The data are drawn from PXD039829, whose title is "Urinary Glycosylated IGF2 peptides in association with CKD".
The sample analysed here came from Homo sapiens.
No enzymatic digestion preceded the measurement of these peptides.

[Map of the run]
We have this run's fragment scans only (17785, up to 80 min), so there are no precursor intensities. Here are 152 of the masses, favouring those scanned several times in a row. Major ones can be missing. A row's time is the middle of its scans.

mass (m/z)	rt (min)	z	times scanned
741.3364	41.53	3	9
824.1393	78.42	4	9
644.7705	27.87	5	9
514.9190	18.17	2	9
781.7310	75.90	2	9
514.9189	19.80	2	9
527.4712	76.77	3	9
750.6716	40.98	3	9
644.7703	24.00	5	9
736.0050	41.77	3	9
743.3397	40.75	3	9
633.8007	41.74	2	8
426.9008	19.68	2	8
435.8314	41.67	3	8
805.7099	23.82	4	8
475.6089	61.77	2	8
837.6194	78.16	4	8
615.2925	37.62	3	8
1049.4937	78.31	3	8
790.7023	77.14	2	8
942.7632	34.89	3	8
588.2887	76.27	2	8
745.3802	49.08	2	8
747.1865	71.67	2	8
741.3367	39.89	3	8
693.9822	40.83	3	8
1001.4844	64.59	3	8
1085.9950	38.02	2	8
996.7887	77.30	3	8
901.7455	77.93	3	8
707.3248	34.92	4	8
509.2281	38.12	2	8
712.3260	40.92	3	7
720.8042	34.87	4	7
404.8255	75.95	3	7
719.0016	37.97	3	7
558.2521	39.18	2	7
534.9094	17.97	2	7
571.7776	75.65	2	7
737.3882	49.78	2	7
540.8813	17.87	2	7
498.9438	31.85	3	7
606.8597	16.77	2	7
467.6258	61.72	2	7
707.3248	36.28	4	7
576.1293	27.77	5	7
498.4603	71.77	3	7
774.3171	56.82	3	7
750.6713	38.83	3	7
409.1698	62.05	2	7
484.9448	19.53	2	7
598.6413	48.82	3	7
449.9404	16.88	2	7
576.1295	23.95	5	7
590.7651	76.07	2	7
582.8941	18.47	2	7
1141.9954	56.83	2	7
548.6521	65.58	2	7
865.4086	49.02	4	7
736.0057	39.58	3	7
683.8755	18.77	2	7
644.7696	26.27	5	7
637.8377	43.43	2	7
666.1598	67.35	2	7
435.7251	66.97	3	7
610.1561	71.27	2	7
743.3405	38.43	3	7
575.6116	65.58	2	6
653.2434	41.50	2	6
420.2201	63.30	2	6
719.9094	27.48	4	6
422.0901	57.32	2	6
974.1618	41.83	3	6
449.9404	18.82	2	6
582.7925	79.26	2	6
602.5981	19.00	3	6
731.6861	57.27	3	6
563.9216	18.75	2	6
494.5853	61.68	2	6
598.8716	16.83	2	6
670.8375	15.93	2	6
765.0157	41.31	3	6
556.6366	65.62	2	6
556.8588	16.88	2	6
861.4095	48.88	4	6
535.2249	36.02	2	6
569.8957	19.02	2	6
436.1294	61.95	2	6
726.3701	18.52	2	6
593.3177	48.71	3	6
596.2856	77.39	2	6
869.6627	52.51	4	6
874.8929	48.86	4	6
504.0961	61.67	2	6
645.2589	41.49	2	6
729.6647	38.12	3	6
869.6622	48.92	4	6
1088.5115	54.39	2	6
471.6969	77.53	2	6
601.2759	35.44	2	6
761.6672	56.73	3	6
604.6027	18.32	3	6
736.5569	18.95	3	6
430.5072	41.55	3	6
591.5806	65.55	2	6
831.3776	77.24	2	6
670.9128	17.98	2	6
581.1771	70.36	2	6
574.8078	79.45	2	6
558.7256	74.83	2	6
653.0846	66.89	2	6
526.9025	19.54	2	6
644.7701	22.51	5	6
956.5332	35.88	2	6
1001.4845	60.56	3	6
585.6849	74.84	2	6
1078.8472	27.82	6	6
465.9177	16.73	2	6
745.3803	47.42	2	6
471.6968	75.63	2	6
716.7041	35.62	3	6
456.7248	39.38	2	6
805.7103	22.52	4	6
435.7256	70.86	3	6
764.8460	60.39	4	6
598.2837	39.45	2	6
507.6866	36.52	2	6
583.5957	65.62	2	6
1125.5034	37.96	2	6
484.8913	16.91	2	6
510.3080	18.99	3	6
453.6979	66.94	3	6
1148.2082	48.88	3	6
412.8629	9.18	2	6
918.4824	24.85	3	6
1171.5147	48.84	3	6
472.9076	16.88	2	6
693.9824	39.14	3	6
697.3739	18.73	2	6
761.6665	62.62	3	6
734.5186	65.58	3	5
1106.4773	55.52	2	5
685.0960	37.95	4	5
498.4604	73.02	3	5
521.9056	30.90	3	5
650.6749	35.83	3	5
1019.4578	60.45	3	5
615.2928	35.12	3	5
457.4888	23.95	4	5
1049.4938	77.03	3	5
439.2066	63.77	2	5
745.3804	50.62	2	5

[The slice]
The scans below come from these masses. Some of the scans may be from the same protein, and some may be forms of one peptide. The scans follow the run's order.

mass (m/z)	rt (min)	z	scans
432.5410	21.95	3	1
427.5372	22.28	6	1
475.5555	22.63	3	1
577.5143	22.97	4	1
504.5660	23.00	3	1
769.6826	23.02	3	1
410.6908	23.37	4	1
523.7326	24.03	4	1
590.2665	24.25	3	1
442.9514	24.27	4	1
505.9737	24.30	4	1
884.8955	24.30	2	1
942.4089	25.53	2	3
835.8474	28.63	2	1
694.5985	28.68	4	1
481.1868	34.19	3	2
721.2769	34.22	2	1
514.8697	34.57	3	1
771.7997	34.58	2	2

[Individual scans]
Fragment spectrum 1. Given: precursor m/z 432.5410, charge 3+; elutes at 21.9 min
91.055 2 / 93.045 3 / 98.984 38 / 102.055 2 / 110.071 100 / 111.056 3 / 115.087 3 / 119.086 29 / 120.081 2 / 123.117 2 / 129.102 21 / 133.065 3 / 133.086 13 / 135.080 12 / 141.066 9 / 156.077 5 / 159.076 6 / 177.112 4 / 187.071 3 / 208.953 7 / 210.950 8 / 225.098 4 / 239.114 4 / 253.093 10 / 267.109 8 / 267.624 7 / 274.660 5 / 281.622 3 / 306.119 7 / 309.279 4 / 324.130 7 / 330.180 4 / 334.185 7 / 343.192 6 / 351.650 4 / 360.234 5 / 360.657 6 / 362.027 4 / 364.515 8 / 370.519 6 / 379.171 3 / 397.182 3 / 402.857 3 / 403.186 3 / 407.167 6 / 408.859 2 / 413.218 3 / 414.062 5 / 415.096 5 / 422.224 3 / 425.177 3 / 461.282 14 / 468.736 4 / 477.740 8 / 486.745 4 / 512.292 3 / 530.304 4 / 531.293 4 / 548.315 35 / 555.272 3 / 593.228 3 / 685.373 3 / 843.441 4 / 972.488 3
Ion assignments:
m/z 360.234: y3 +KRG
m/z 461.282: y4 +T
m/z 548.315: y5 +S
m/z 274.660: y5(2+)
m/z 685.373: y6 +H
m/z 343.192: y6(2+)
m/z 843.441: y8 +GT
m/z 422.224: y8(2+)
m/z 972.488: y9 +E
m/z 486.745: y9(2+)
m/z 555.272: y10(2+) +H
m/z 370.519: y10(3+)
m/z 408.859: y11(3+) +D
m/z 187.071: b2 +AD
m/z 324.130: b3 +H
m/z 530.304: y5-H2O
m/z 531.293: y5-NH3
m/z 334.185: y6-H2O(2+)
m/z 413.218: y8-H2O(2+)
m/z 477.740: y9-H2O(2+)
m/z 593.228: b6-H2O
m/z 159.076: a2
m/z 225.098: int. HS
m/z 239.114: int. TH
m/z 253.093: int. DH
m/z 267.109: int. HE
m/z 425.177: int. HEGT
m/z 102.055: Imm-E
m/z 110.071: Imm-H
Best candidate: ADHEGTHSTKRG
Confidence in the match: firm
Protein: Fibrinogen alpha chain (FGA, P02671)

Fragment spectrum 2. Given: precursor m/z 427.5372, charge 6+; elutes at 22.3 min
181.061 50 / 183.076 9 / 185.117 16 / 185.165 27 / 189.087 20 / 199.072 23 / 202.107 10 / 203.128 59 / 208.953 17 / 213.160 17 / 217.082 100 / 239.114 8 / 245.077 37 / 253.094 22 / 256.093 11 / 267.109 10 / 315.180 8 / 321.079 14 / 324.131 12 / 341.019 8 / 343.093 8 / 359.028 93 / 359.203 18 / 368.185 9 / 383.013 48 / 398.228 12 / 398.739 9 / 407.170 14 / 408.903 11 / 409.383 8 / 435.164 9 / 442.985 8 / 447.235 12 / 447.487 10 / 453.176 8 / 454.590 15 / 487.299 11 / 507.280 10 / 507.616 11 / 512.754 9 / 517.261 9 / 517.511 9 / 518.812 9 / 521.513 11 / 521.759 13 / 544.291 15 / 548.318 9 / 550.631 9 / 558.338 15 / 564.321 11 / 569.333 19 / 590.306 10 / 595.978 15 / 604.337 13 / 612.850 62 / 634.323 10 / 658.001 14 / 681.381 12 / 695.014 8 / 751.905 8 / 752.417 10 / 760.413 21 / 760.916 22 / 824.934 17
Ion assignments:
m/z 359.203: y3 +SRP
m/z 487.299: y4 +K
m/z 558.338: y5 +A
m/z 752.417: y7 +GH
m/z 518.812: y9(2+) +KR
m/z 569.333: y10(2+) +T
m/z 612.850: y11(2+) +S
m/z 408.903: y11(3+)
m/z 681.381: y12(2+) +H
m/z 454.590: y12(3+)
m/z 760.413: y14(2+) +GT
m/z 507.280: y14(3+)
m/z 824.934: y15(2+) +E
m/z 595.978: y16(3+) +H
m/z 634.323: y17(3+) +D
m/z 658.001: y18(3+) +A
m/z 245.077: b2 +DE
m/z 604.337: y11-NH3(2+)
m/z 751.905: y14-NH3(2+)
m/z 217.082: a2
m/z 324.131: int. ADH
m/z 453.176: int. EADH
m/z 507.616: y14(3+) 13C
m/z 760.916: y14(2+) 13C
Best candidate: DEAGSEADHEGTHSTKRGHAKSRP
Confidence in the match: firm
Protein: Fibrinogen alpha chain (FGA, P02671)

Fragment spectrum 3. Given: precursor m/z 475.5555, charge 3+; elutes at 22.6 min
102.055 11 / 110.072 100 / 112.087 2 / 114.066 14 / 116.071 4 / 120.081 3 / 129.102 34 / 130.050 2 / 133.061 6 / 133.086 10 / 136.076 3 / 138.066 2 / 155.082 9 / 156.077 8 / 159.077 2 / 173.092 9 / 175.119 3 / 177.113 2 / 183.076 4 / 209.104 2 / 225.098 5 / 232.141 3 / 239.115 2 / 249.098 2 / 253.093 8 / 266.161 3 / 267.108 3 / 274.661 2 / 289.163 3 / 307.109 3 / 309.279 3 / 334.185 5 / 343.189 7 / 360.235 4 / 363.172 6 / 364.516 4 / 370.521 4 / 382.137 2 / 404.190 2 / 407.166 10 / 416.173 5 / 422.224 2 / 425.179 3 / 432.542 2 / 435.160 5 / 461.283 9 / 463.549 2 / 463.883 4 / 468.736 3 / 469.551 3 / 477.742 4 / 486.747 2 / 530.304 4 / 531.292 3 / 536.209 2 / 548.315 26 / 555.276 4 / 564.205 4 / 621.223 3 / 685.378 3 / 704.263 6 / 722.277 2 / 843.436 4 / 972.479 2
Relative to scan 1, this peptide measures about 129.04 Da heavier. The peaks in common include scan 1's y6, y6(2+), y8, y8(2+), y9, y9(2+), y10(2+) and y10(3+).
Ion assignments:
m/z 232.141: y2 +RG
m/z 360.235: y3 +K
m/z 461.283: y4 +T
m/z 548.315: y5 +S
m/z 274.661: y5(2+)
m/z 685.378: y6 +H
m/z 343.189: y6(2+)
m/z 843.436: y8 +GT
m/z 422.224: y8(2+)
m/z 972.479: y9 +E
m/z 486.747: y9(2+)
m/z 555.276: y10(2+) +H
m/z 370.521: y10(3+)
m/z 432.542: y12(3+) +AD
m/z 530.304: y5-H2O
m/z 531.292: y5-NH3
m/z 334.185: y6-H2O(2+)
m/z 477.742: y9-H2O(2+)
m/z 183.076: b2-H2O
m/z 435.160: b4-H2O
m/z 564.205: b5-H2O
m/z 621.223: b6-H2O
m/z 722.277: b7-H2O
m/z 102.055: a1
m/z 173.092: a2
m/z 469.551: precursor-H2O(3+)
m/z 159.077: int. GT
m/z 225.098: int. HS
m/z 239.115: int. TH
m/z 249.098: int. HE-H2O
m/z 253.093: int. DH
m/z 267.108: int. HE
m/z 382.137: int. DHE
m/z 425.179: int. HEGT
m/z 110.072: Imm-H
m/z 112.087: Imm-R-NH3
Best candidate: EADHEGTHSTKRG
Confidence in the match: firm
Protein: Fibrinogen alpha chain (FGA, P02671)

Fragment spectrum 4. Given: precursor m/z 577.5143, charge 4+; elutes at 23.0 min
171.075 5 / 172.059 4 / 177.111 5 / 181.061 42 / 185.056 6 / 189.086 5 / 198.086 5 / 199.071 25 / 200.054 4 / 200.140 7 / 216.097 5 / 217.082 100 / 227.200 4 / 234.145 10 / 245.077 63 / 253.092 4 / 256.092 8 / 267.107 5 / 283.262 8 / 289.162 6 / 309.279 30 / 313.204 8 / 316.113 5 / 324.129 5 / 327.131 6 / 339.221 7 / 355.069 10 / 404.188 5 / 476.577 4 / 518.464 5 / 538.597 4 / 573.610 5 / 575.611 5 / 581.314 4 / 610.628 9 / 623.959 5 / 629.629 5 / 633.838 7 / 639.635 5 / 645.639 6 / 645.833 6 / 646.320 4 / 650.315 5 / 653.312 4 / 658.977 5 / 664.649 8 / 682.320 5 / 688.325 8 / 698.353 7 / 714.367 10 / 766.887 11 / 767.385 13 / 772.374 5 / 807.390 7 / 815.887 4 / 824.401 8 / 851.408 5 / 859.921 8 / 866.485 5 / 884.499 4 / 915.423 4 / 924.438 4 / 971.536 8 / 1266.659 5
Compared with scan 2, this peptide measures about 253.15 Da lighter. The peaks in common include scan 2's b2. Moved by the same mass, divided by the ion's charge: scan 2's y4 to 234.145 (y2 here), y14(2+) to 633.838 (y12(2+) here), y15(2+) to 698.353 (y13(2+) here), y18(3+) to 573.610 (y16(3+) here).
Ion assignments:
m/z 234.145: y2 +KS
m/z 884.499: y8
m/z 971.536: y9 +S
m/z 1266.659: y12 +GTH
m/z 633.838: y12(2+)
m/z 698.353: y13(2+) +E
m/z 766.887: y14(2+) +H
m/z 824.401: y15(2+) +D
m/z 859.921: y16(2+) +A
m/z 573.610: y16(3+)
m/z 924.438: y17(2+) +E
m/z 645.639: y18(3+) +S
m/z 664.649: y19(3+) +G
m/z 688.325: y20(3+) +A
m/z 245.077: b2 +DE
m/z 316.113: b3 +A
m/z 866.485: y8-H2O
m/z 815.887: y15-NH3(2+)
m/z 851.408: y16-NH3(2+)
m/z 915.423: y17-H2O(2+)
m/z 217.082: a2
m/z 171.075: int. ST-H2O
m/z 189.086: int. ST
m/z 198.086: int. AGS-H2O
m/z 200.140: int. AK
m/z 216.097: int. AGS
m/z 253.092: int. DH
m/z 267.107: int. HE
m/z 324.129: int. ADH
m/z 767.385: y14(2+) 13C
Best candidate: DEAGSEADHEGTHSTKRGHAKS
Confidence in the match: firm
Protein: Fibrinogen alpha chain (FGA, P02671)

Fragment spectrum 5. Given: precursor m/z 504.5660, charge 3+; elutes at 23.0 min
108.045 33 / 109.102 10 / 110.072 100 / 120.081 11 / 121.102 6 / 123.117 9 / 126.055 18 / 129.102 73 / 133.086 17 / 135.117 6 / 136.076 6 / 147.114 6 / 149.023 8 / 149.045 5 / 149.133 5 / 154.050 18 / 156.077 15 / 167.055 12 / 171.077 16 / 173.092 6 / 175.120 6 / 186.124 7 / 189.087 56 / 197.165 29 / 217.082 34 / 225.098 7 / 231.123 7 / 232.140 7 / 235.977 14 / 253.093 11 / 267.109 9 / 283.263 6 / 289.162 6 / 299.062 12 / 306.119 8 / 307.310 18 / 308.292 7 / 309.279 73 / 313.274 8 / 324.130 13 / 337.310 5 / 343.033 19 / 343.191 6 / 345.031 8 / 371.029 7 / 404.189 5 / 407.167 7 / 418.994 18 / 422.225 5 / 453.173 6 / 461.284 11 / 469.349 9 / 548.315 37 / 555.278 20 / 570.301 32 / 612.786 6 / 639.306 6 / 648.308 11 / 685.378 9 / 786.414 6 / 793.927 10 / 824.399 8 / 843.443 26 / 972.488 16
Against scan 3, the neutral mass is about 87.03 Da heavier. Recurring here: that scan's y4, y5, y6, y6(2+), y8, y8(2+), y9 and y10(2+).
Ion assignments:
m/z 232.140: y2 +RG
m/z 461.284: y4 +TK
m/z 548.315: y5 +S
m/z 685.378: y6 +H
m/z 343.191: y6(2+)
m/z 786.414: y7 +T
m/z 843.443: y8 +G
m/z 422.225: y8(2+)
m/z 972.488: y9 +E
m/z 555.278: y10(2+) +H
m/z 612.786: y11(2+) +D
m/z 648.308: y12(2+) +A
m/z 217.082: b2 +SE
m/z 639.306: y12-H2O(2+)
m/z 189.087: a2
m/z 324.130: int. ADH
m/z 453.173: int. EADH
m/z 110.072: Imm-H
Best candidate: SEADHEGTHSTKRG
Confidence in the match: firm
Protein: Fibrinogen alpha chain (FGA, P02671)

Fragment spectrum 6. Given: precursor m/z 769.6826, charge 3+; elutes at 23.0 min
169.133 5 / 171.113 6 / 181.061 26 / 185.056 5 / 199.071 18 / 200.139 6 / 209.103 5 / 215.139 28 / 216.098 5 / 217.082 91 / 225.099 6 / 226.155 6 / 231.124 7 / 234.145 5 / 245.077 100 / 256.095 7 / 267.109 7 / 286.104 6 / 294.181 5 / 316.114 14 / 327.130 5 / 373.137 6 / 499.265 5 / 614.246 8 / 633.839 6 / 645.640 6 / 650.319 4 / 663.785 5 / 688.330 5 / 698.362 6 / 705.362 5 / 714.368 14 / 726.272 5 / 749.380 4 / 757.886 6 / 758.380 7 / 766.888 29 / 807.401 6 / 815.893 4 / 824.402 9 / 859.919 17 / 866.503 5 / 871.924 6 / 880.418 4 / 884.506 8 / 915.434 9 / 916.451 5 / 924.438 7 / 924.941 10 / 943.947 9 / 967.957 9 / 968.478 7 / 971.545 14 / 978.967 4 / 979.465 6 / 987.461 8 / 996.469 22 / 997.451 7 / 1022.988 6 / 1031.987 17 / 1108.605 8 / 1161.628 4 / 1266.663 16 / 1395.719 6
Same neutral mass as scan 4, at another charge and at about the same time. The peaks in common include that scan's y12, y12(2+), y13(2+), y14(2+), y15(2+), y16(2+), y17(2+) and y20(3+).
Ion assignments:
m/z 234.145: y2 +KS
m/z 499.265: y5 +GHA
m/z 884.506: y8 +TKR
m/z 971.545: y9 +S
m/z 1108.605: y10 +H
m/z 1266.663: y12 +GT
m/z 633.839: y12(2+)
m/z 1395.719: y13 +E
m/z 698.362: y13(2+)
m/z 766.888: y14(2+) +H
m/z 824.402: y15(2+) +D
m/z 859.919: y16(2+) +A
m/z 924.438: y17(2+) +E
m/z 967.957: y18(2+) +S
m/z 996.469: y19(2+) +G
m/z 1031.987: y20(2+) +A
m/z 688.330: y20(3+)
m/z 245.077: b2 +DE
m/z 316.114: b3 +A
m/z 373.137: b4 +G
m/z 866.503: y8-H2O
m/z 757.886: y14-H2O(2+)
m/z 758.380: y14-NH3(2+)
m/z 815.893: y15-NH3(2+)
m/z 915.434: y17-H2O(2+)
m/z 987.461: y19-H2O(2+)
m/z 1022.988: y20-H2O(2+)
m/z 217.082: a2
m/z 200.139: int. AK
m/z 209.103: int. HA
m/z 216.098: int. AGS
m/z 225.099: int. HS
m/z 267.109: int. HE
m/z 924.941: y17(2+) 13C
Best candidate: DEAGSEADHEGTHSTKRGHAKS
Confidence in the match: firm
Protein: Fibrinogen alpha chain (FGA, P02671)

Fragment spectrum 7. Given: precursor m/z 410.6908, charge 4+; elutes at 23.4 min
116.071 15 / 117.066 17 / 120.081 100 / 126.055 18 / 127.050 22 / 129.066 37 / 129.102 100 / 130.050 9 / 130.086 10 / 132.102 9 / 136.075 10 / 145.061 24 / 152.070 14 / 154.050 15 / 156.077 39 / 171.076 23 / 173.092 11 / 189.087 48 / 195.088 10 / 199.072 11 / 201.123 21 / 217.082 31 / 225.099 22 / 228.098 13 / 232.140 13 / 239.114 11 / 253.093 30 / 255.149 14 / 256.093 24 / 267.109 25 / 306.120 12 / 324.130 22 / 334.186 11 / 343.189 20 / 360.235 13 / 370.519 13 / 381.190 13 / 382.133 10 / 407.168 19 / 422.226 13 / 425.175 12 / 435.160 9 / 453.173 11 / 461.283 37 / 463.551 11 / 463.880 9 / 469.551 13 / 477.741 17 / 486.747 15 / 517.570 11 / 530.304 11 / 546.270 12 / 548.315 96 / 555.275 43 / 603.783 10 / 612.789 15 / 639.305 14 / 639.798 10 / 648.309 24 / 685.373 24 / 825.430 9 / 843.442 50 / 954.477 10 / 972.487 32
Relative to scan 5, this peptide measures about 128.06 Da heavier. Shared peaks include scan 5's y6, y6(2+), y8, y8(2+), y9, y10(2+), y11(2+) and y12(2+).
Ion assignments:
m/z 232.140: y2 +RG
m/z 360.235: y3 +K
m/z 461.283: y4 +T
m/z 548.315: y5 +S
m/z 685.373: y6 +H
m/z 343.189: y6(2+)
m/z 843.442: y8 +GT
m/z 422.226: y8(2+)
m/z 972.487: y9 +E
m/z 486.747: y9(2+)
m/z 555.275: y10(2+) +H
m/z 370.519: y10(3+)
m/z 612.789: y11(2+) +D
m/z 648.309: y12(2+) +A
m/z 129.066: b2 +AG
m/z 530.304: y5-H2O
m/z 334.186: y6-H2O(2+)
m/z 825.430: y8-H2O
m/z 954.477: y9-H2O
m/z 477.741: y9-H2O(2+)
m/z 546.270: y10-H2O(2+)
m/z 603.783: y11-H2O(2+)
m/z 639.305: y12-H2O(2+)
m/z 639.798: y12-NH3(2+)
m/z 324.130: int. ADH
m/z 382.133: int. DHE
m/z 425.175: int. HEGT
m/z 453.173: int. EADH
Best candidate: AGSEADHEGTHSTKRG
Confidence in the match: firm
Protein: Fibrinogen alpha chain (FGA, P02671)

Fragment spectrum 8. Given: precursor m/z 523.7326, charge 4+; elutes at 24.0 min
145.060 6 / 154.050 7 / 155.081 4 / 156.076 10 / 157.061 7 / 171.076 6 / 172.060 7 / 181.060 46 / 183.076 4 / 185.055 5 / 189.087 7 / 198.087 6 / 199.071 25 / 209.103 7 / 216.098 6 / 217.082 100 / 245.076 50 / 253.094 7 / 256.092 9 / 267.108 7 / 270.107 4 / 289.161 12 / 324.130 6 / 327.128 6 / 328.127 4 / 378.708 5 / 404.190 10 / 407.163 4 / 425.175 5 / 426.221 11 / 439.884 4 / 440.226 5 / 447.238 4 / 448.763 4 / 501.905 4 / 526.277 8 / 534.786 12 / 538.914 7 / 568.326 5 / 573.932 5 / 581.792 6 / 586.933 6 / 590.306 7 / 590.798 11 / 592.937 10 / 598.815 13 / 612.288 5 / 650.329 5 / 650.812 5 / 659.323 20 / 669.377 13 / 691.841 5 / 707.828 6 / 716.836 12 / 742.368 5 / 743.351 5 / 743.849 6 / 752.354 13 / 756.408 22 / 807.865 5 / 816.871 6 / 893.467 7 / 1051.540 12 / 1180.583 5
Compared with scan 6, the neutral mass is about 215.12 Da lighter. Recurring here: that scan's b2. Shifted by that mass, divided by the ion's charge: that scan's y8 to 669.377 (y6 here), y9 to 756.408 (y7 here), y10 to 893.467 (y8 here), y12 to 1051.540 (y10 here), y12(2+) to 526.277 (y10(2+) here).
Ion assignments:
m/z 568.326: y5
m/z 669.377: y6 +T
m/z 756.408: y7 +S
m/z 378.708: y7(2+)
m/z 893.467: y8 +H
m/z 447.238: y8(2+)
m/z 1051.540: y10 +GT
m/z 526.277: y10(2+)
m/z 1180.583: y11 +E
m/z 590.798: y11(2+)
m/z 659.323: y12(2+) +H
m/z 439.884: y12(3+)
m/z 716.836: y13(2+) +D
m/z 752.354: y14(2+) +A
m/z 501.905: y14(3+)
m/z 816.871: y15(2+) +E
m/z 573.932: y16(3+) +S
m/z 592.937: y17(3+) +G
m/z 245.076: b2 +DE
m/z 209.103: y2-H2O
m/z 581.792: y11-H2O(2+)
m/z 650.812: y12-NH3(2+)
m/z 707.828: y13-H2O(2+)
m/z 743.351: y14-H2O(2+)
m/z 743.849: y14-NH3(2+)
m/z 807.865: y15-H2O(2+)
m/z 217.082: a2
m/z 145.060: int. GS
m/z 171.076: int. ST-H2O
m/z 189.087: int. ST
m/z 198.087: int. AGS-H2O
m/z 216.098: int. AGS
m/z 253.094: int. DH
m/z 267.108: int. HE
m/z 324.130: int. ADH
m/z 425.175: int. HEGT
Best candidate: DEAGSEADHEGTHSTKRGHA
Confidence in the match: firm
Protein: Fibrinogen alpha chain (FGA, P02671)

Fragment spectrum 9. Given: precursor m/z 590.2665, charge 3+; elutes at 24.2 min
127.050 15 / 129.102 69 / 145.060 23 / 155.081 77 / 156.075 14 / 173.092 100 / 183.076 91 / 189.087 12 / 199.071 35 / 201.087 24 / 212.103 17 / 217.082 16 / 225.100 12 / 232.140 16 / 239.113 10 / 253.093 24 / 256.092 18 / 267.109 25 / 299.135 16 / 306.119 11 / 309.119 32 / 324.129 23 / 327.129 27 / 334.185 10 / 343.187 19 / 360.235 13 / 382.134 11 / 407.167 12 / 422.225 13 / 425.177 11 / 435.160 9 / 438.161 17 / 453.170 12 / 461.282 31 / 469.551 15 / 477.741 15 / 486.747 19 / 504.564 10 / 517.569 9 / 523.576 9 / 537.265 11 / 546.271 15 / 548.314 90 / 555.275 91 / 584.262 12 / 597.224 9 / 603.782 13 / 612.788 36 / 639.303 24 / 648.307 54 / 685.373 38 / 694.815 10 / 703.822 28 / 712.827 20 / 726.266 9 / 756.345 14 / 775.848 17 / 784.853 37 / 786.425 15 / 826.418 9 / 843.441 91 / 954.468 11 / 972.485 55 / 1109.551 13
Compared with scan 7, this peptide measures about 129.04 Da heavier. Recurring here: that scan's y6(2+), y8, y8(2+), y9, y9(2+), y10(2+), y11(2+) and y12(2+).
Ion assignments:
m/z 232.140: y2 +RG
m/z 360.235: y3 +K
m/z 461.282: y4 +T
m/z 548.314: y5 +S
m/z 685.373: y6 +H
m/z 343.187: y6(2+)
m/z 786.425: y7 +T
m/z 843.441: y8 +G
m/z 422.225: y8(2+)
m/z 972.485: y9 +E
m/z 486.747: y9(2+)
m/z 1109.551: y10 +H
m/z 555.275: y10(2+)
m/z 612.788: y11(2+) +D
m/z 648.307: y12(2+) +A
m/z 712.827: y13(2+) +E
m/z 756.345: y14(2+) +S
m/z 504.564: y14(3+)
m/z 784.853: y15(2+) +G
m/z 523.576: y15(3+)
m/z 201.087: b2 +EA
m/z 334.185: y6-H2O(2+)
m/z 826.418: y8-NH3
m/z 954.468: y9-H2O
m/z 477.741: y9-H2O(2+)
m/z 546.271: y10-H2O(2+)
m/z 603.782: y11-H2O(2+)
m/z 639.303: y12-H2O(2+)
m/z 703.822: y13-H2O(2+)
m/z 775.848: y15-H2O(2+)
m/z 183.076: b2-H2O
m/z 327.129: b4-H2O
m/z 173.092: a2
m/z 584.262: precursor-H2O(3+)
m/z 127.050: int. GS-H2O
m/z 145.060: int. GS
m/z 189.087: int. ST
m/z 199.071: int. SE-H2O
m/z 217.082: int. SE
m/z 225.100: int. HS
m/z 239.113: int. TH
m/z 253.093: int. DH
m/z 267.109: int. HE
m/z 324.129: int. ADH
m/z 382.134: int. DHE
m/z 425.177: int. HEGT
m/z 453.170: int. EADH
Best candidate: EAGSEADHEGTHSTKRG
Confidence in the match: firm
Protein: Fibrinogen alpha chain (FGA, P02671)

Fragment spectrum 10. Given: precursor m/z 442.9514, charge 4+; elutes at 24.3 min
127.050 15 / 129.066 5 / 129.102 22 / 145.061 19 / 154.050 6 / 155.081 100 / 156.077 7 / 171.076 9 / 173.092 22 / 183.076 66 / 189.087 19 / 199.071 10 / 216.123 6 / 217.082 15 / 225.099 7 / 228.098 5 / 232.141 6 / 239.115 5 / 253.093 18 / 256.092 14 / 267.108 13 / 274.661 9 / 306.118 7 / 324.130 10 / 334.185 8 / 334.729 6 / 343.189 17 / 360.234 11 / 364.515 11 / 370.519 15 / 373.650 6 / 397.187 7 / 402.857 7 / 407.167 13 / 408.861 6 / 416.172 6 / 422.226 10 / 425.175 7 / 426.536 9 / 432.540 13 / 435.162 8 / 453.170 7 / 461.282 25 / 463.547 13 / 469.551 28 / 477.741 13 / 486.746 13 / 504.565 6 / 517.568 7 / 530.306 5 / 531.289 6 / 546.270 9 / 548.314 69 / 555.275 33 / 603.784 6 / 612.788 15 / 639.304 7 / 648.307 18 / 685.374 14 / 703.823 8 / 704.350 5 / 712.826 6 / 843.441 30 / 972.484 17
The same neutral mass as scan 9, in a different charge state and at about the same time. Recurring here: that scan's y8(2+), y9, y9(2+), y10(2+), y11(2+), y12(2+), y13(2+) and y14(3+).
Ion assignments:
m/z 232.141: y2 +RG
m/z 360.234: y3 +K
m/z 461.282: y4 +T
m/z 548.314: y5 +S
m/z 274.661: y5(2+)
m/z 685.374: y6 +H
m/z 343.189: y6(2+)
m/z 843.441: y8 +GT
m/z 422.226: y8(2+)
m/z 972.484: y9 +E
m/z 486.746: y9(2+)
m/z 555.275: y10(2+) +H
m/z 370.519: y10(3+)
m/z 612.788: y11(2+) +D
m/z 408.861: y11(3+)
m/z 648.307: y12(2+) +A
m/z 432.540: y12(3+)
m/z 712.826: y13(2+) +E
m/z 504.565: y14(3+) +S
m/z 530.306: y5-H2O
m/z 531.289: y5-NH3
m/z 334.185: y6-H2O(2+)
m/z 477.741: y9-H2O(2+)
m/z 546.270: y10-H2O(2+)
m/z 603.784: y11-H2O(2+)
m/z 639.304: y12-H2O(2+)
m/z 703.823: y13-H2O(2+)
m/z 183.076: b2-H2O
m/z 173.092: a2
m/z 127.050: int. GS-H2O
m/z 129.066: int. AG
m/z 145.061: int. GS
m/z 171.076: int. ST-H2O
m/z 189.087: int. ST
m/z 199.071: int. SE-H2O
m/z 217.082: int. SE
m/z 225.099: int. HS
m/z 239.115: int. TH
m/z 253.093: int. DH
m/z 267.108: int. HE
m/z 324.130: int. ADH
m/z 425.175: int. HEGT
m/z 453.170: int. EADH
Best candidate: EAGSEADHEGTHSTKRG
Confidence in the match: firm
Protein: Fibrinogen alpha chain (FGA, P02671)

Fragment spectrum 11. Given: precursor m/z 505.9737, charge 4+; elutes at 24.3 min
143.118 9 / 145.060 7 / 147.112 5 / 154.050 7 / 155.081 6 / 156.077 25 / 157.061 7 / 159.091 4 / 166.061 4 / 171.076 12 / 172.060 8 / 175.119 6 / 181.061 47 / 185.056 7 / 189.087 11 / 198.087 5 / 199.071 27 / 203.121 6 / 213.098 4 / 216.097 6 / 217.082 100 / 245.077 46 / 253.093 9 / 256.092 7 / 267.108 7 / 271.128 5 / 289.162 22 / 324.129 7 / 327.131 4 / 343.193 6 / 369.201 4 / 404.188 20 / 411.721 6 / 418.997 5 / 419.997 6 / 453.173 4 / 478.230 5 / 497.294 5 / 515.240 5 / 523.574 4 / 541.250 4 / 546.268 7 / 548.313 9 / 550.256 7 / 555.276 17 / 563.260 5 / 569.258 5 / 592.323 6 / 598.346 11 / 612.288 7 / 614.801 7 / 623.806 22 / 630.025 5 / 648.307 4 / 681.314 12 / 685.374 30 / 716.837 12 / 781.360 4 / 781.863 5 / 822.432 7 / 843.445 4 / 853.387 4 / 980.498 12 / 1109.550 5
Compared with scan 8, the neutral mass is about 71.04 Da lighter. Shared peaks include scan 8's b2. Shifted by that mass, divided by the ion's charge: scan 8's y5 to 497.294 (y4 here), y6 to 598.346 (y5 here), y7 to 685.374 (y6 here), y7(2+) to 343.193 (y6(2+) here), y8 to 822.432 (y7 here).
Ion assignments:
m/z 156.077: y1 +H
m/z 213.098: y2 +G
m/z 369.201: y3 +R
m/z 497.294: y4 +K
m/z 598.346: y5 +T
m/z 685.374: y6 +S
m/z 343.193: y6(2+)
m/z 822.432: y7 +H
m/z 411.721: y7(2+)
m/z 980.498: y9 +GT
m/z 1109.550: y10 +E
m/z 555.276: y10(2+)
m/z 623.806: y11(2+) +H
m/z 681.314: y12(2+) +D
m/z 716.837: y13(2+) +A
m/z 478.230: y13(3+)
m/z 781.360: y14(2+) +E
m/z 550.256: y15(3+) +S
m/z 853.387: y16(2+) +G
m/z 569.258: y16(3+)
m/z 245.077: b2 +DE
m/z 546.268: y10-H2O(2+)
m/z 614.801: y11-H2O(2+)
m/z 217.082: a2
m/z 145.060: int. GS
m/z 171.076: int. ST-H2O
m/z 189.087: int. ST
m/z 198.087: int. AGS-H2O
m/z 216.097: int. AGS
m/z 253.093: int. DH
m/z 267.108: int. HE
m/z 324.129: int. ADH
m/z 453.173: int. EADH
m/z 781.863: y14(2+) 13C
Best candidate: DEAGSEADHEGTHSTKRGH
Confidence in the match: firm
Protein: Fibrinogen alpha chain (FGA, P02671)

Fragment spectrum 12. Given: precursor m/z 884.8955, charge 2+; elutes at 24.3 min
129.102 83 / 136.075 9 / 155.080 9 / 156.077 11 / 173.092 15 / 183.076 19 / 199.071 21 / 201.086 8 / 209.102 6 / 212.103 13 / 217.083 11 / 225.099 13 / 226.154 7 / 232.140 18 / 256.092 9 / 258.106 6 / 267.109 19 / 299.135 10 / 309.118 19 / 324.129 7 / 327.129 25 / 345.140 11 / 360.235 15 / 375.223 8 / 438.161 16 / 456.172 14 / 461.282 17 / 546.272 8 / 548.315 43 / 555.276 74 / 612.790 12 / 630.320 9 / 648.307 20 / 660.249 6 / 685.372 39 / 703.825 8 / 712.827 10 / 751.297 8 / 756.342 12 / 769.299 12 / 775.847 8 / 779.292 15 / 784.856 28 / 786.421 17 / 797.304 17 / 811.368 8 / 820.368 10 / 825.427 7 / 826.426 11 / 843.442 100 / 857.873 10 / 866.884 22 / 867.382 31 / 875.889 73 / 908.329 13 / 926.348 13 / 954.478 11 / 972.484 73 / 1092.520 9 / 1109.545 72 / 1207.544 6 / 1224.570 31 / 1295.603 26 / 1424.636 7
The same neutral mass as scan 10, at another charge and at about the same time. The peaks in common include that scan's y5, y6, y8, y9, y10(2+), y11(2+), y12(2+) and y13(2+).
Ion assignments:
m/z 232.140: y2 +RG
m/z 360.235: y3 +K
m/z 461.282: y4 +T
m/z 548.315: y5 +S
m/z 685.372: y6 +H
m/z 786.421: y7 +T
m/z 843.442: y8 +G
m/z 972.484: y9 +E
m/z 1109.545: y10 +H
m/z 555.276: y10(2+)
m/z 1224.570: y11 +D
m/z 612.790: y11(2+)
m/z 1295.603: y12 +A
m/z 648.307: y12(2+)
m/z 1424.636: y13 +E
m/z 712.827: y13(2+)
m/z 756.342: y14(2+) +S
m/z 784.856: y15(2+) +G
m/z 820.368: y16(2+) +A
m/z 201.086: b2 +EA
m/z 258.106: b3 +G
m/z 345.140: b4 +S
m/z 660.249: b7 +EAD
m/z 797.304: b8 +H
m/z 926.348: b9 +E
m/z 825.427: y8-H2O
m/z 954.478: y9-H2O
m/z 1092.520: y10-NH3
m/z 546.272: y10-H2O(2+)
m/z 1207.544: y11-NH3
m/z 703.825: y13-H2O(2+)
m/z 775.847: y15-H2O(2+)
m/z 811.368: y16-H2O(2+)
m/z 183.076: b2-H2O
m/z 327.129: b4-H2O
m/z 456.172: b5-H2O
m/z 779.292: b8-H2O
m/z 908.329: b9-H2O
m/z 173.092: a2
m/z 875.889: precursor-H2O(2+)
m/z 199.071: int. SE-H2O
m/z 217.083: int. SE
m/z 225.099: int. HS
m/z 267.109: int. HE
m/z 324.129: int. ADH
Best candidate: EAGSEADHEGTHSTKRG
Confidence in the match: firm
Protein: Fibrinogen alpha chain (FGA, P02671)

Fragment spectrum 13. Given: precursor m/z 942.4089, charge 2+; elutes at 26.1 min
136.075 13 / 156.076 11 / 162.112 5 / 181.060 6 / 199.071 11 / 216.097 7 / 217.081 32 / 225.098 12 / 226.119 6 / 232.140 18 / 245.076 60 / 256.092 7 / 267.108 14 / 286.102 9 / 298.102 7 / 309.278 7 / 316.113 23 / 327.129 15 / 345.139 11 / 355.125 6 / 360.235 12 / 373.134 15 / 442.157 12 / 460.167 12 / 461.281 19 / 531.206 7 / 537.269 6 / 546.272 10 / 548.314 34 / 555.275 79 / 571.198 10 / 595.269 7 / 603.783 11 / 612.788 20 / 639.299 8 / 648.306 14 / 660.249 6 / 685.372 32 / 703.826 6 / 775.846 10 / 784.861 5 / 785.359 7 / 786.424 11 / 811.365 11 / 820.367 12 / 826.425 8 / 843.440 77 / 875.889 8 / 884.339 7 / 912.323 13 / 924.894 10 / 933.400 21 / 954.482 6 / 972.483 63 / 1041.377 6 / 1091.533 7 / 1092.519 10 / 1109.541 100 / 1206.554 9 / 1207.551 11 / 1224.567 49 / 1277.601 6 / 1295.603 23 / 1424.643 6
Relative to scan 9, the neutral mass is about 115.03 Da heavier. Recurring here: that scan's y7, y8, y9, y10, y10(2+), y11(2+), y12(2+) and y15(2+). Moved by the same mass: that scan's b2 to 316.113 (b3 here).
Ion assignments:
m/z 232.140: y2 +RG
m/z 360.235: y3 +K
m/z 461.281: y4 +T
m/z 548.314: y5 +S
m/z 685.372: y6 +H
m/z 786.424: y7 +T
m/z 843.440: y8 +G
m/z 972.483: y9 +E
m/z 1109.541: y10 +H
m/z 555.275: y10(2+)
m/z 1224.567: y11 +D
m/z 612.788: y11(2+)
m/z 1295.603: y12 +A
m/z 648.306: y12(2+)
m/z 1424.643: y13 +E
m/z 784.861: y15(2+) +GS
m/z 820.367: y16(2+) +A
m/z 245.076: b2 +DE
m/z 316.113: b3 +A
m/z 373.134: b4 +G
m/z 460.167: b5 +S
m/z 660.249: b7 +EA
m/z 912.323: b9 +DH
m/z 1041.377: b10 +E
m/z 1091.533: y10-H2O
m/z 1092.519: y10-NH3
m/z 546.272: y10-H2O(2+)
m/z 1206.554: y11-H2O
m/z 1207.551: y11-NH3
m/z 603.783: y11-H2O(2+)
m/z 1277.601: y12-H2O
m/z 639.299: y12-H2O(2+)
m/z 703.826: y13-H2O(2+)
m/z 775.846: y15-H2O(2+)
m/z 811.365: y16-H2O(2+)
m/z 875.889: y17-H2O(2+)
m/z 298.102: b3-H2O
m/z 355.125: b4-H2O
m/z 442.157: b5-H2O
m/z 571.198: b6-H2O
m/z 217.081: a2
m/z 345.139: a4
m/z 884.339: a9
m/z 933.400: precursor-H2O(2+)
m/z 216.097: int. AGS
m/z 225.098: int. HS
m/z 267.108: int. HE
m/z 785.359: y15(2+) 13C
Best candidate: DEAGSEADHEGTHSTKRG
Confidence in the match: firm
Protein: Fibrinogen alpha chain (FGA, P02671)

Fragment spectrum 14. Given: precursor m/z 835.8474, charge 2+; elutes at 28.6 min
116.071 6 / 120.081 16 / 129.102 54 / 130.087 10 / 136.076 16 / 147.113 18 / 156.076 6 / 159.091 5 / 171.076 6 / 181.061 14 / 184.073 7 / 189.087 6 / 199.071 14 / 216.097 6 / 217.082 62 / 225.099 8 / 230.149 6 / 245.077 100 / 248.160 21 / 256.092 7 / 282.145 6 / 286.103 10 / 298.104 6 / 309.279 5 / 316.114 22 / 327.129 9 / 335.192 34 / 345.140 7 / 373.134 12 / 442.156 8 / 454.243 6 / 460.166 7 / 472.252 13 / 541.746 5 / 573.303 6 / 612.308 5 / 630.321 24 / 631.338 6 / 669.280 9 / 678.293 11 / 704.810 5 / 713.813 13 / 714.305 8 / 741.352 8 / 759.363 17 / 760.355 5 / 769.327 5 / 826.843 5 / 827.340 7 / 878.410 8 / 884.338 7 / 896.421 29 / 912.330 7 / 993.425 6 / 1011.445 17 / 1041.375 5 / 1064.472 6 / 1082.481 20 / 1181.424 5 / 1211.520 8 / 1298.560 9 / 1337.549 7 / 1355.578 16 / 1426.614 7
Against scan 13, this peptide measures about 213.12 Da lighter. Recurring here: that scan's b2, b3, b4, b5, b9 and b10. Moved by the same mass: that scan's y3 to 147.113 (y1 here), y4 to 248.160 (y2 here), y5 to 335.192 (y3 here), y6 to 472.252 (y4 here), y7 to 573.303 (y5 here).
Ion assignments:
m/z 147.113: y1 +K
m/z 248.160: y2 +T
m/z 335.192: y3 +S
m/z 472.252: y4 +H
m/z 573.303: y5 +T
m/z 630.321: y6 +G
m/z 759.363: y7 +E
m/z 896.421: y8 +H
m/z 1011.445: y9 +D
m/z 1082.481: y10 +A
m/z 541.746: y10(2+)
m/z 1211.520: y11 +E
m/z 1298.560: y12 +S
m/z 1355.578: y13 +G
m/z 678.293: y13(2+)
m/z 1426.614: y14 +A
m/z 713.813: y14(2+)
m/z 245.077: b2 +DE
m/z 316.114: b3 +A
m/z 373.134: b4 +G
m/z 460.166: b5 +S
m/z 912.330: b9
m/z 1041.375: b10 +E
m/z 129.102: y1-H2O
m/z 130.087: y1-NH3
m/z 230.149: y2-H2O
m/z 454.243: y4-H2O
m/z 612.308: y6-H2O
m/z 741.352: y7-H2O
m/z 878.410: y8-H2O
m/z 1064.472: y10-H2O
m/z 704.810: y14-H2O(2+)
m/z 769.327: y15-H2O(2+)
m/z 298.104: b3-H2O
m/z 442.156: b5-H2O
m/z 1181.424: b12-H2O
m/z 217.082: a2
m/z 345.140: a4
m/z 884.338: a9
m/z 826.843: precursor-H2O(2+)
m/z 827.340: precursor-NH3(2+)
m/z 171.076: int. ST-H2O
m/z 189.087: int. ST
m/z 216.097: int. AGS
m/z 225.099: int. HS
Best candidate: DEAGSEADHEGTHSTK
Confidence in the match: firm
Protein: Fibrinogen alpha chain (FGA, P02671)

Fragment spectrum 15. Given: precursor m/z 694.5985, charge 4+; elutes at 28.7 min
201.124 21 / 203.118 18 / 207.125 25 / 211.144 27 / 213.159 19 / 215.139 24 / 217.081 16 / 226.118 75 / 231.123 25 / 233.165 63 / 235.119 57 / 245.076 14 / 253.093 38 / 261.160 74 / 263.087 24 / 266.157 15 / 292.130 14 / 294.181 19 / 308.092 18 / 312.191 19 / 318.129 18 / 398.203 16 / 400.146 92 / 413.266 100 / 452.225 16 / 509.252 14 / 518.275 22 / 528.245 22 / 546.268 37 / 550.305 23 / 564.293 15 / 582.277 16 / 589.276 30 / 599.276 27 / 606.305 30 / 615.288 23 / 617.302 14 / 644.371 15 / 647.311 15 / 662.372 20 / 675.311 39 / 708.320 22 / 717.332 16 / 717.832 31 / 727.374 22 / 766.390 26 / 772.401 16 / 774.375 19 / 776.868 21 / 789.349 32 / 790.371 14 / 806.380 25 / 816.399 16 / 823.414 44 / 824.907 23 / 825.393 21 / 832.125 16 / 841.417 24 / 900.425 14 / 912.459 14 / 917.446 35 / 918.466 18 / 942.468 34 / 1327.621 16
Ion assignments:
m/z 263.087: y2 +DE
m/z 400.146: y3 +H
m/z 528.245: y4 +K
m/z 599.276: y5 +A
m/z 727.374: y6 +K
m/z 841.417: y7 +N
m/z 942.468: y8 +T
m/z 617.302: y10(2+) +YQ
m/z 717.832: y12(2+) +SN
m/z 774.375: y13(2+) +L
m/z 824.907: y14(2+) +T
m/z 546.268: b5
m/z 675.311: b6 +E
m/z 789.349: b7 +N
m/z 917.446: b8 +K
m/z 564.293: b10(2+) +PL
m/z 245.076: y2-H2O
m/z 823.414: y7-H2O
m/z 816.399: y14-NH3(2+)
m/z 900.425: b8-NH3
m/z 606.305: b11-NH3(2+)
m/z 518.275: a5
m/z 647.311: a6
m/z 294.181: int. PLT-H2O
m/z 312.191: int. PLT
m/z 452.225: int. AKHD
Best candidate: [-17.0265]-QSLPHENKPLTLSNYQTNKAKHDE
Confidence in the match: firm
Protein: Cystatin-B (CSTB, P04080)

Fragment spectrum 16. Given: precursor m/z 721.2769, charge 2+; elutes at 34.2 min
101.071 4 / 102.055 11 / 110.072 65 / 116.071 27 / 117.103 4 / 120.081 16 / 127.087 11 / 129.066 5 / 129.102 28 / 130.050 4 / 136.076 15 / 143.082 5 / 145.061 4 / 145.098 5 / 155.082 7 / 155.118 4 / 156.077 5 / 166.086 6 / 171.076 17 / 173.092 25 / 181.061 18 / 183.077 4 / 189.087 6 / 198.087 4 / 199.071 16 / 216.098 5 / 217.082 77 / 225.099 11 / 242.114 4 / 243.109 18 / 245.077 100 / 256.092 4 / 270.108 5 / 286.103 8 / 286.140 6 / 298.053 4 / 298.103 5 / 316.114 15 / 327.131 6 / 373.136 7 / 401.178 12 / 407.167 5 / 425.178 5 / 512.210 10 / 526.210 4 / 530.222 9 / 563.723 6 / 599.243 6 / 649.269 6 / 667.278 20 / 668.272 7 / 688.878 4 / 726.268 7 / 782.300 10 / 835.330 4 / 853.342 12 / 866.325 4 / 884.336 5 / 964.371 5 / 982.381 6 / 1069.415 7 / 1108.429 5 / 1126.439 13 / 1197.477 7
Compared with scan 14, this peptide measures about 229.14 Da lighter. Shared peaks include scan 14's b2, b3 and b4. Shifted by that mass: that scan's y4 to 243.109 (y2 here), y6 to 401.178 (y4 here), y7 to 530.222 (y5 here), y8 to 667.278 (y6 here), y9 to 782.300 (y7 here).
Ion assignments:
m/z 243.109: y2 +HS
m/z 401.178: y4 +GT
m/z 530.222: y5 +E
m/z 667.278: y6 +H
m/z 782.300: y7 +D
m/z 853.342: y8 +A
m/z 982.381: y9 +E
m/z 1069.415: y10 +S
m/z 1126.439: y11 +G
m/z 563.723: y11(2+)
m/z 1197.477: y12 +A
m/z 599.243: y12(2+)
m/z 245.077: b2 +DE
m/z 316.114: b3 +A
m/z 373.136: b4 +G
m/z 225.099: y2-H2O
m/z 512.210: y5-H2O
m/z 649.269: y6-H2O
m/z 835.330: y8-H2O
m/z 964.371: y9-H2O
m/z 526.210: y10-H2O(2+)
m/z 1108.429: y11-H2O
m/z 298.103: b3-H2O
m/z 217.082: a2
m/z 101.071: int. AG-CO
m/z 129.066: int. AG
m/z 145.061: int. GS
m/z 198.087: int. AGS-H2O
m/z 216.098: int. AGS
m/z 425.178: int. HEGT
m/z 102.055: Imm-E
m/z 110.072: Imm-H
Best candidate: DEAGSEADHEGTHS
Confidence in the match: firm
Protein: Fibrinogen alpha chain (FGA, P02671)

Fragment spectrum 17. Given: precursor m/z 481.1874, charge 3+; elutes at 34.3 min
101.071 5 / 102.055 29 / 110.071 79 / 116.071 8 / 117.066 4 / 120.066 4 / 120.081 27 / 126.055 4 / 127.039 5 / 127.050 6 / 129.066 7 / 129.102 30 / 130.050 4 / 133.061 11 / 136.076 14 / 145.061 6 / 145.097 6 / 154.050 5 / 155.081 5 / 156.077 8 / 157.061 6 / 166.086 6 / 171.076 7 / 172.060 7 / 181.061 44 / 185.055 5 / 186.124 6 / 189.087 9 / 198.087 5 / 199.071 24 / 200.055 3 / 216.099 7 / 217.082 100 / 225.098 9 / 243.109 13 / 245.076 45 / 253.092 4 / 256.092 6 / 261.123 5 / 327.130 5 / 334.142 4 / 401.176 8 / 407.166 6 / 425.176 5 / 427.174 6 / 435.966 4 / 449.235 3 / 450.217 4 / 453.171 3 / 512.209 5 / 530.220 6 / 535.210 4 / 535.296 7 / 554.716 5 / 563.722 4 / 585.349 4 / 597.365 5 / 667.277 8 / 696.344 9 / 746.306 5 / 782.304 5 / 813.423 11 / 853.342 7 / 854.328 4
The same neutral mass as scan 16, in a different charge state and at about the same time. The peaks in common include that scan's b2, y2, y4, y5, y6, y7, y8 and y11(2+).
Ion assignments:
m/z 243.109: y2 +HS
m/z 401.176: y4 +GT
m/z 530.220: y5 +E
m/z 667.277: y6 +H
m/z 334.142: y6(2+)
m/z 782.304: y7 +D
m/z 853.342: y8 +A
m/z 427.174: y8(2+)
m/z 535.210: y10(2+) +SE
m/z 563.722: y11(2+) +G
m/z 245.076: b2 +DE
m/z 225.098: y2-H2O
m/z 512.209: y5-H2O
m/z 554.716: y11-H2O(2+)
m/z 217.082: a2
m/z 101.071: int. AG-CO
m/z 117.066: int. GS-CO
m/z 127.050: int. GS-H2O
m/z 129.066: int. AG
m/z 145.061: int. GS
m/z 198.087: int. AGS-H2O
m/z 216.099: int. AGS
m/z 253.092: int. DH
m/z 425.176: int. HEGT
m/z 453.171: int. EADH
m/z 102.055: Imm-E
m/z 110.071: Imm-H
Best candidate: DEAGSEADHEGTHS
Confidence in the match: firm
Protein: Fibrinogen alpha chain (FGA, P02671)

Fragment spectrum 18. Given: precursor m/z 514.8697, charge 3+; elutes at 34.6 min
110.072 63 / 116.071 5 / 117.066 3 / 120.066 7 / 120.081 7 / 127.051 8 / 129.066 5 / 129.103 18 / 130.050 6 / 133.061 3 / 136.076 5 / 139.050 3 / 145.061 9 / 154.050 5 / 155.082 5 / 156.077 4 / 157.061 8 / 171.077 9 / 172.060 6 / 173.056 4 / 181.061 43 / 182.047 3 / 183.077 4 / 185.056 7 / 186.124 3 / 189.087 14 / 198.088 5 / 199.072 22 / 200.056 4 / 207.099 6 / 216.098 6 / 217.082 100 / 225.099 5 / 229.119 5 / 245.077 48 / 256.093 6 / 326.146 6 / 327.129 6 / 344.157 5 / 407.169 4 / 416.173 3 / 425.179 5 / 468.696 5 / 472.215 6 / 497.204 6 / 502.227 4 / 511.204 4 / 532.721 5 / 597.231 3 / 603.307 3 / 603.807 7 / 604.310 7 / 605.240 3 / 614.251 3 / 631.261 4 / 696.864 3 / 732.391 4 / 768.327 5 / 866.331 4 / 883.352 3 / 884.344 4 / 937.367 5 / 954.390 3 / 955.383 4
Relative to scan 17, the neutral mass is about 101.05 Da heavier. The peaks in common include that scan's b2. Shifted by that mass: that scan's y2 to 344.157 (y3 here), y4 to 502.227 (y5 here), y5 to 631.261 (y6 here), y6 to 768.327 (y7 here), y7 to 883.352 (y8 here).
Ion assignments:
m/z 120.066: y1 +T
m/z 207.099: y2 +S
m/z 344.157: y3 +H
m/z 502.227: y5 +GT
m/z 631.261: y6 +E
m/z 768.327: y7 +H
m/z 883.352: y8 +D
m/z 954.390: y9 +A
m/z 614.251: y12(2+) +GSE
m/z 245.077: b2 +DE
m/z 189.087: y2-H2O
m/z 326.146: y3-H2O
m/z 468.696: y9-H2O(2+)
m/z 605.240: y12-H2O(2+)
m/z 217.082: a2
m/z 117.066: int. GS-CO
m/z 127.051: int. GS-H2O
m/z 129.066: int. AG
m/z 145.061: int. GS
m/z 198.088: int. AGS-H2O
m/z 216.098: int. AGS
m/z 225.099: int. HS
m/z 425.179: int. HEGT
m/z 110.072: Imm-H
Best candidate: DEAGSEADHEGTHST
Confidence in the match: firm
Protein: Fibrinogen alpha chain (FGA, P02671)

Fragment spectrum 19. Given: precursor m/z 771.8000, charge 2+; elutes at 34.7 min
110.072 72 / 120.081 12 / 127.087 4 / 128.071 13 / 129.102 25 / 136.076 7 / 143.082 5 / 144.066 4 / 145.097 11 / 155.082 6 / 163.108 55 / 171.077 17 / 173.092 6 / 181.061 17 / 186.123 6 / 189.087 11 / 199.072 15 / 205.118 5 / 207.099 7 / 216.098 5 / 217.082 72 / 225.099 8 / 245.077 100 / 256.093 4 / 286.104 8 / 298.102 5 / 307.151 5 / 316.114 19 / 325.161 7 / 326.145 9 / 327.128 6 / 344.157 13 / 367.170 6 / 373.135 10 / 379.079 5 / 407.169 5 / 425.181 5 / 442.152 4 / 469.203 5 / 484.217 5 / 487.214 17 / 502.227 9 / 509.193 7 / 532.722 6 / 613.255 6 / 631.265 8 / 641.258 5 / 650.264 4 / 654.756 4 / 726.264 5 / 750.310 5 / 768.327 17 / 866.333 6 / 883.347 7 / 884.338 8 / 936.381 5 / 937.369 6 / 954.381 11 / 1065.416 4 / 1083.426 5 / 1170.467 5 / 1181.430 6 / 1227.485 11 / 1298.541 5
Same neutral mass as scan 18, at another charge and at about the same time. The peaks in common include scan 18's b2, y2, y3, y5, y6, y7, y8 and y9.
Ion assignments:
m/z 207.099: y2 +ST
m/z 344.157: y3 +H
m/z 502.227: y5 +GT
m/z 631.265: y6 +E
m/z 768.327: y7 +H
m/z 883.347: y8 +D
m/z 954.381: y9 +A
m/z 1083.426: y10 +E
m/z 1170.467: y11 +S
m/z 1227.485: y12 +G
m/z 1298.541: y13 +A
m/z 245.077: b2 +DE
m/z 316.114: b3 +A
m/z 373.135: b4 +G
m/z 189.087: y2-H2O
m/z 326.145: y3-H2O
m/z 484.217: y5-H2O
m/z 613.255: y6-H2O
m/z 750.310: y7-H2O
m/z 936.381: y9-H2O
m/z 1065.416: y10-H2O
m/z 298.102: b3-H2O
m/z 442.152: b5-H2O
m/z 1181.430: b12-H2O
m/z 217.082: a2
m/z 216.098: int. AGS
m/z 225.099: int. HS
m/z 425.181: int. HEGT
m/z 110.072: Imm-H
Best candidate: DEAGSEADHEGTHST
Confidence in the match: firm
Protein: Fibrinogen alpha chain (FGA, P02671)

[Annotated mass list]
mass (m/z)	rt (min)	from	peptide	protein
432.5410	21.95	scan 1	ADHEGTHSTKRG	FGA
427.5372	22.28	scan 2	DEAGSEADHEGTHSTKRGHAKSRP	FGA
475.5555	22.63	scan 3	EADHEGTHSTKRG	FGA
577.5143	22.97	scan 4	DEAGSEADHEGTHSTKRGHAKS	FGA
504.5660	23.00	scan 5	SEADHEGTHSTKRG	FGA
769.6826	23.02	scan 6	DEAGSEADHEGTHSTKRGHAKS	FGA
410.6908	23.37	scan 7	AGSEADHEGTHSTKRG	FGA
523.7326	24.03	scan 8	DEAGSEADHEGTHSTKRGHA	FGA
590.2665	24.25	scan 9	EAGSEADHEGTHSTKRG	FGA
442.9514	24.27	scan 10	EAGSEADHEGTHSTKRG	FGA
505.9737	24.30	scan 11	DEAGSEADHEGTHSTKRGH	FGA
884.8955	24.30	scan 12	EAGSEADHEGTHSTKRG	FGA
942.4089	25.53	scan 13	DEAGSEADHEGTHSTKRG	FGA
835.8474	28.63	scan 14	DEAGSEADHEGTHSTK	FGA
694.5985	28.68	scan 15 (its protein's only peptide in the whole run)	[-17.0265]-QSLPHENKPLTLSNYQTNKAKHDE	CSTB (rests on one peptide)
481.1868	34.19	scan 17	DEAGSEADHEGTHS	FGA
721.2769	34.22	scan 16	DEAGSEADHEGTHS	FGA
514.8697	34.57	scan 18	DEAGSEADHEGTHST	FGA
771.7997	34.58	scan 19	DEAGSEADHEGTHST	FGA

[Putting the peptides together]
- Scans 1, 2, 3, 4, 5, 6, 7, 8, 9, 10, 11, 12, 13, 14, 16, 17, 18 and 19: 13 peptides of Fibrinogen alpha chain (FGA, P02671). These scans cover residues 605-628 of its 866 residues.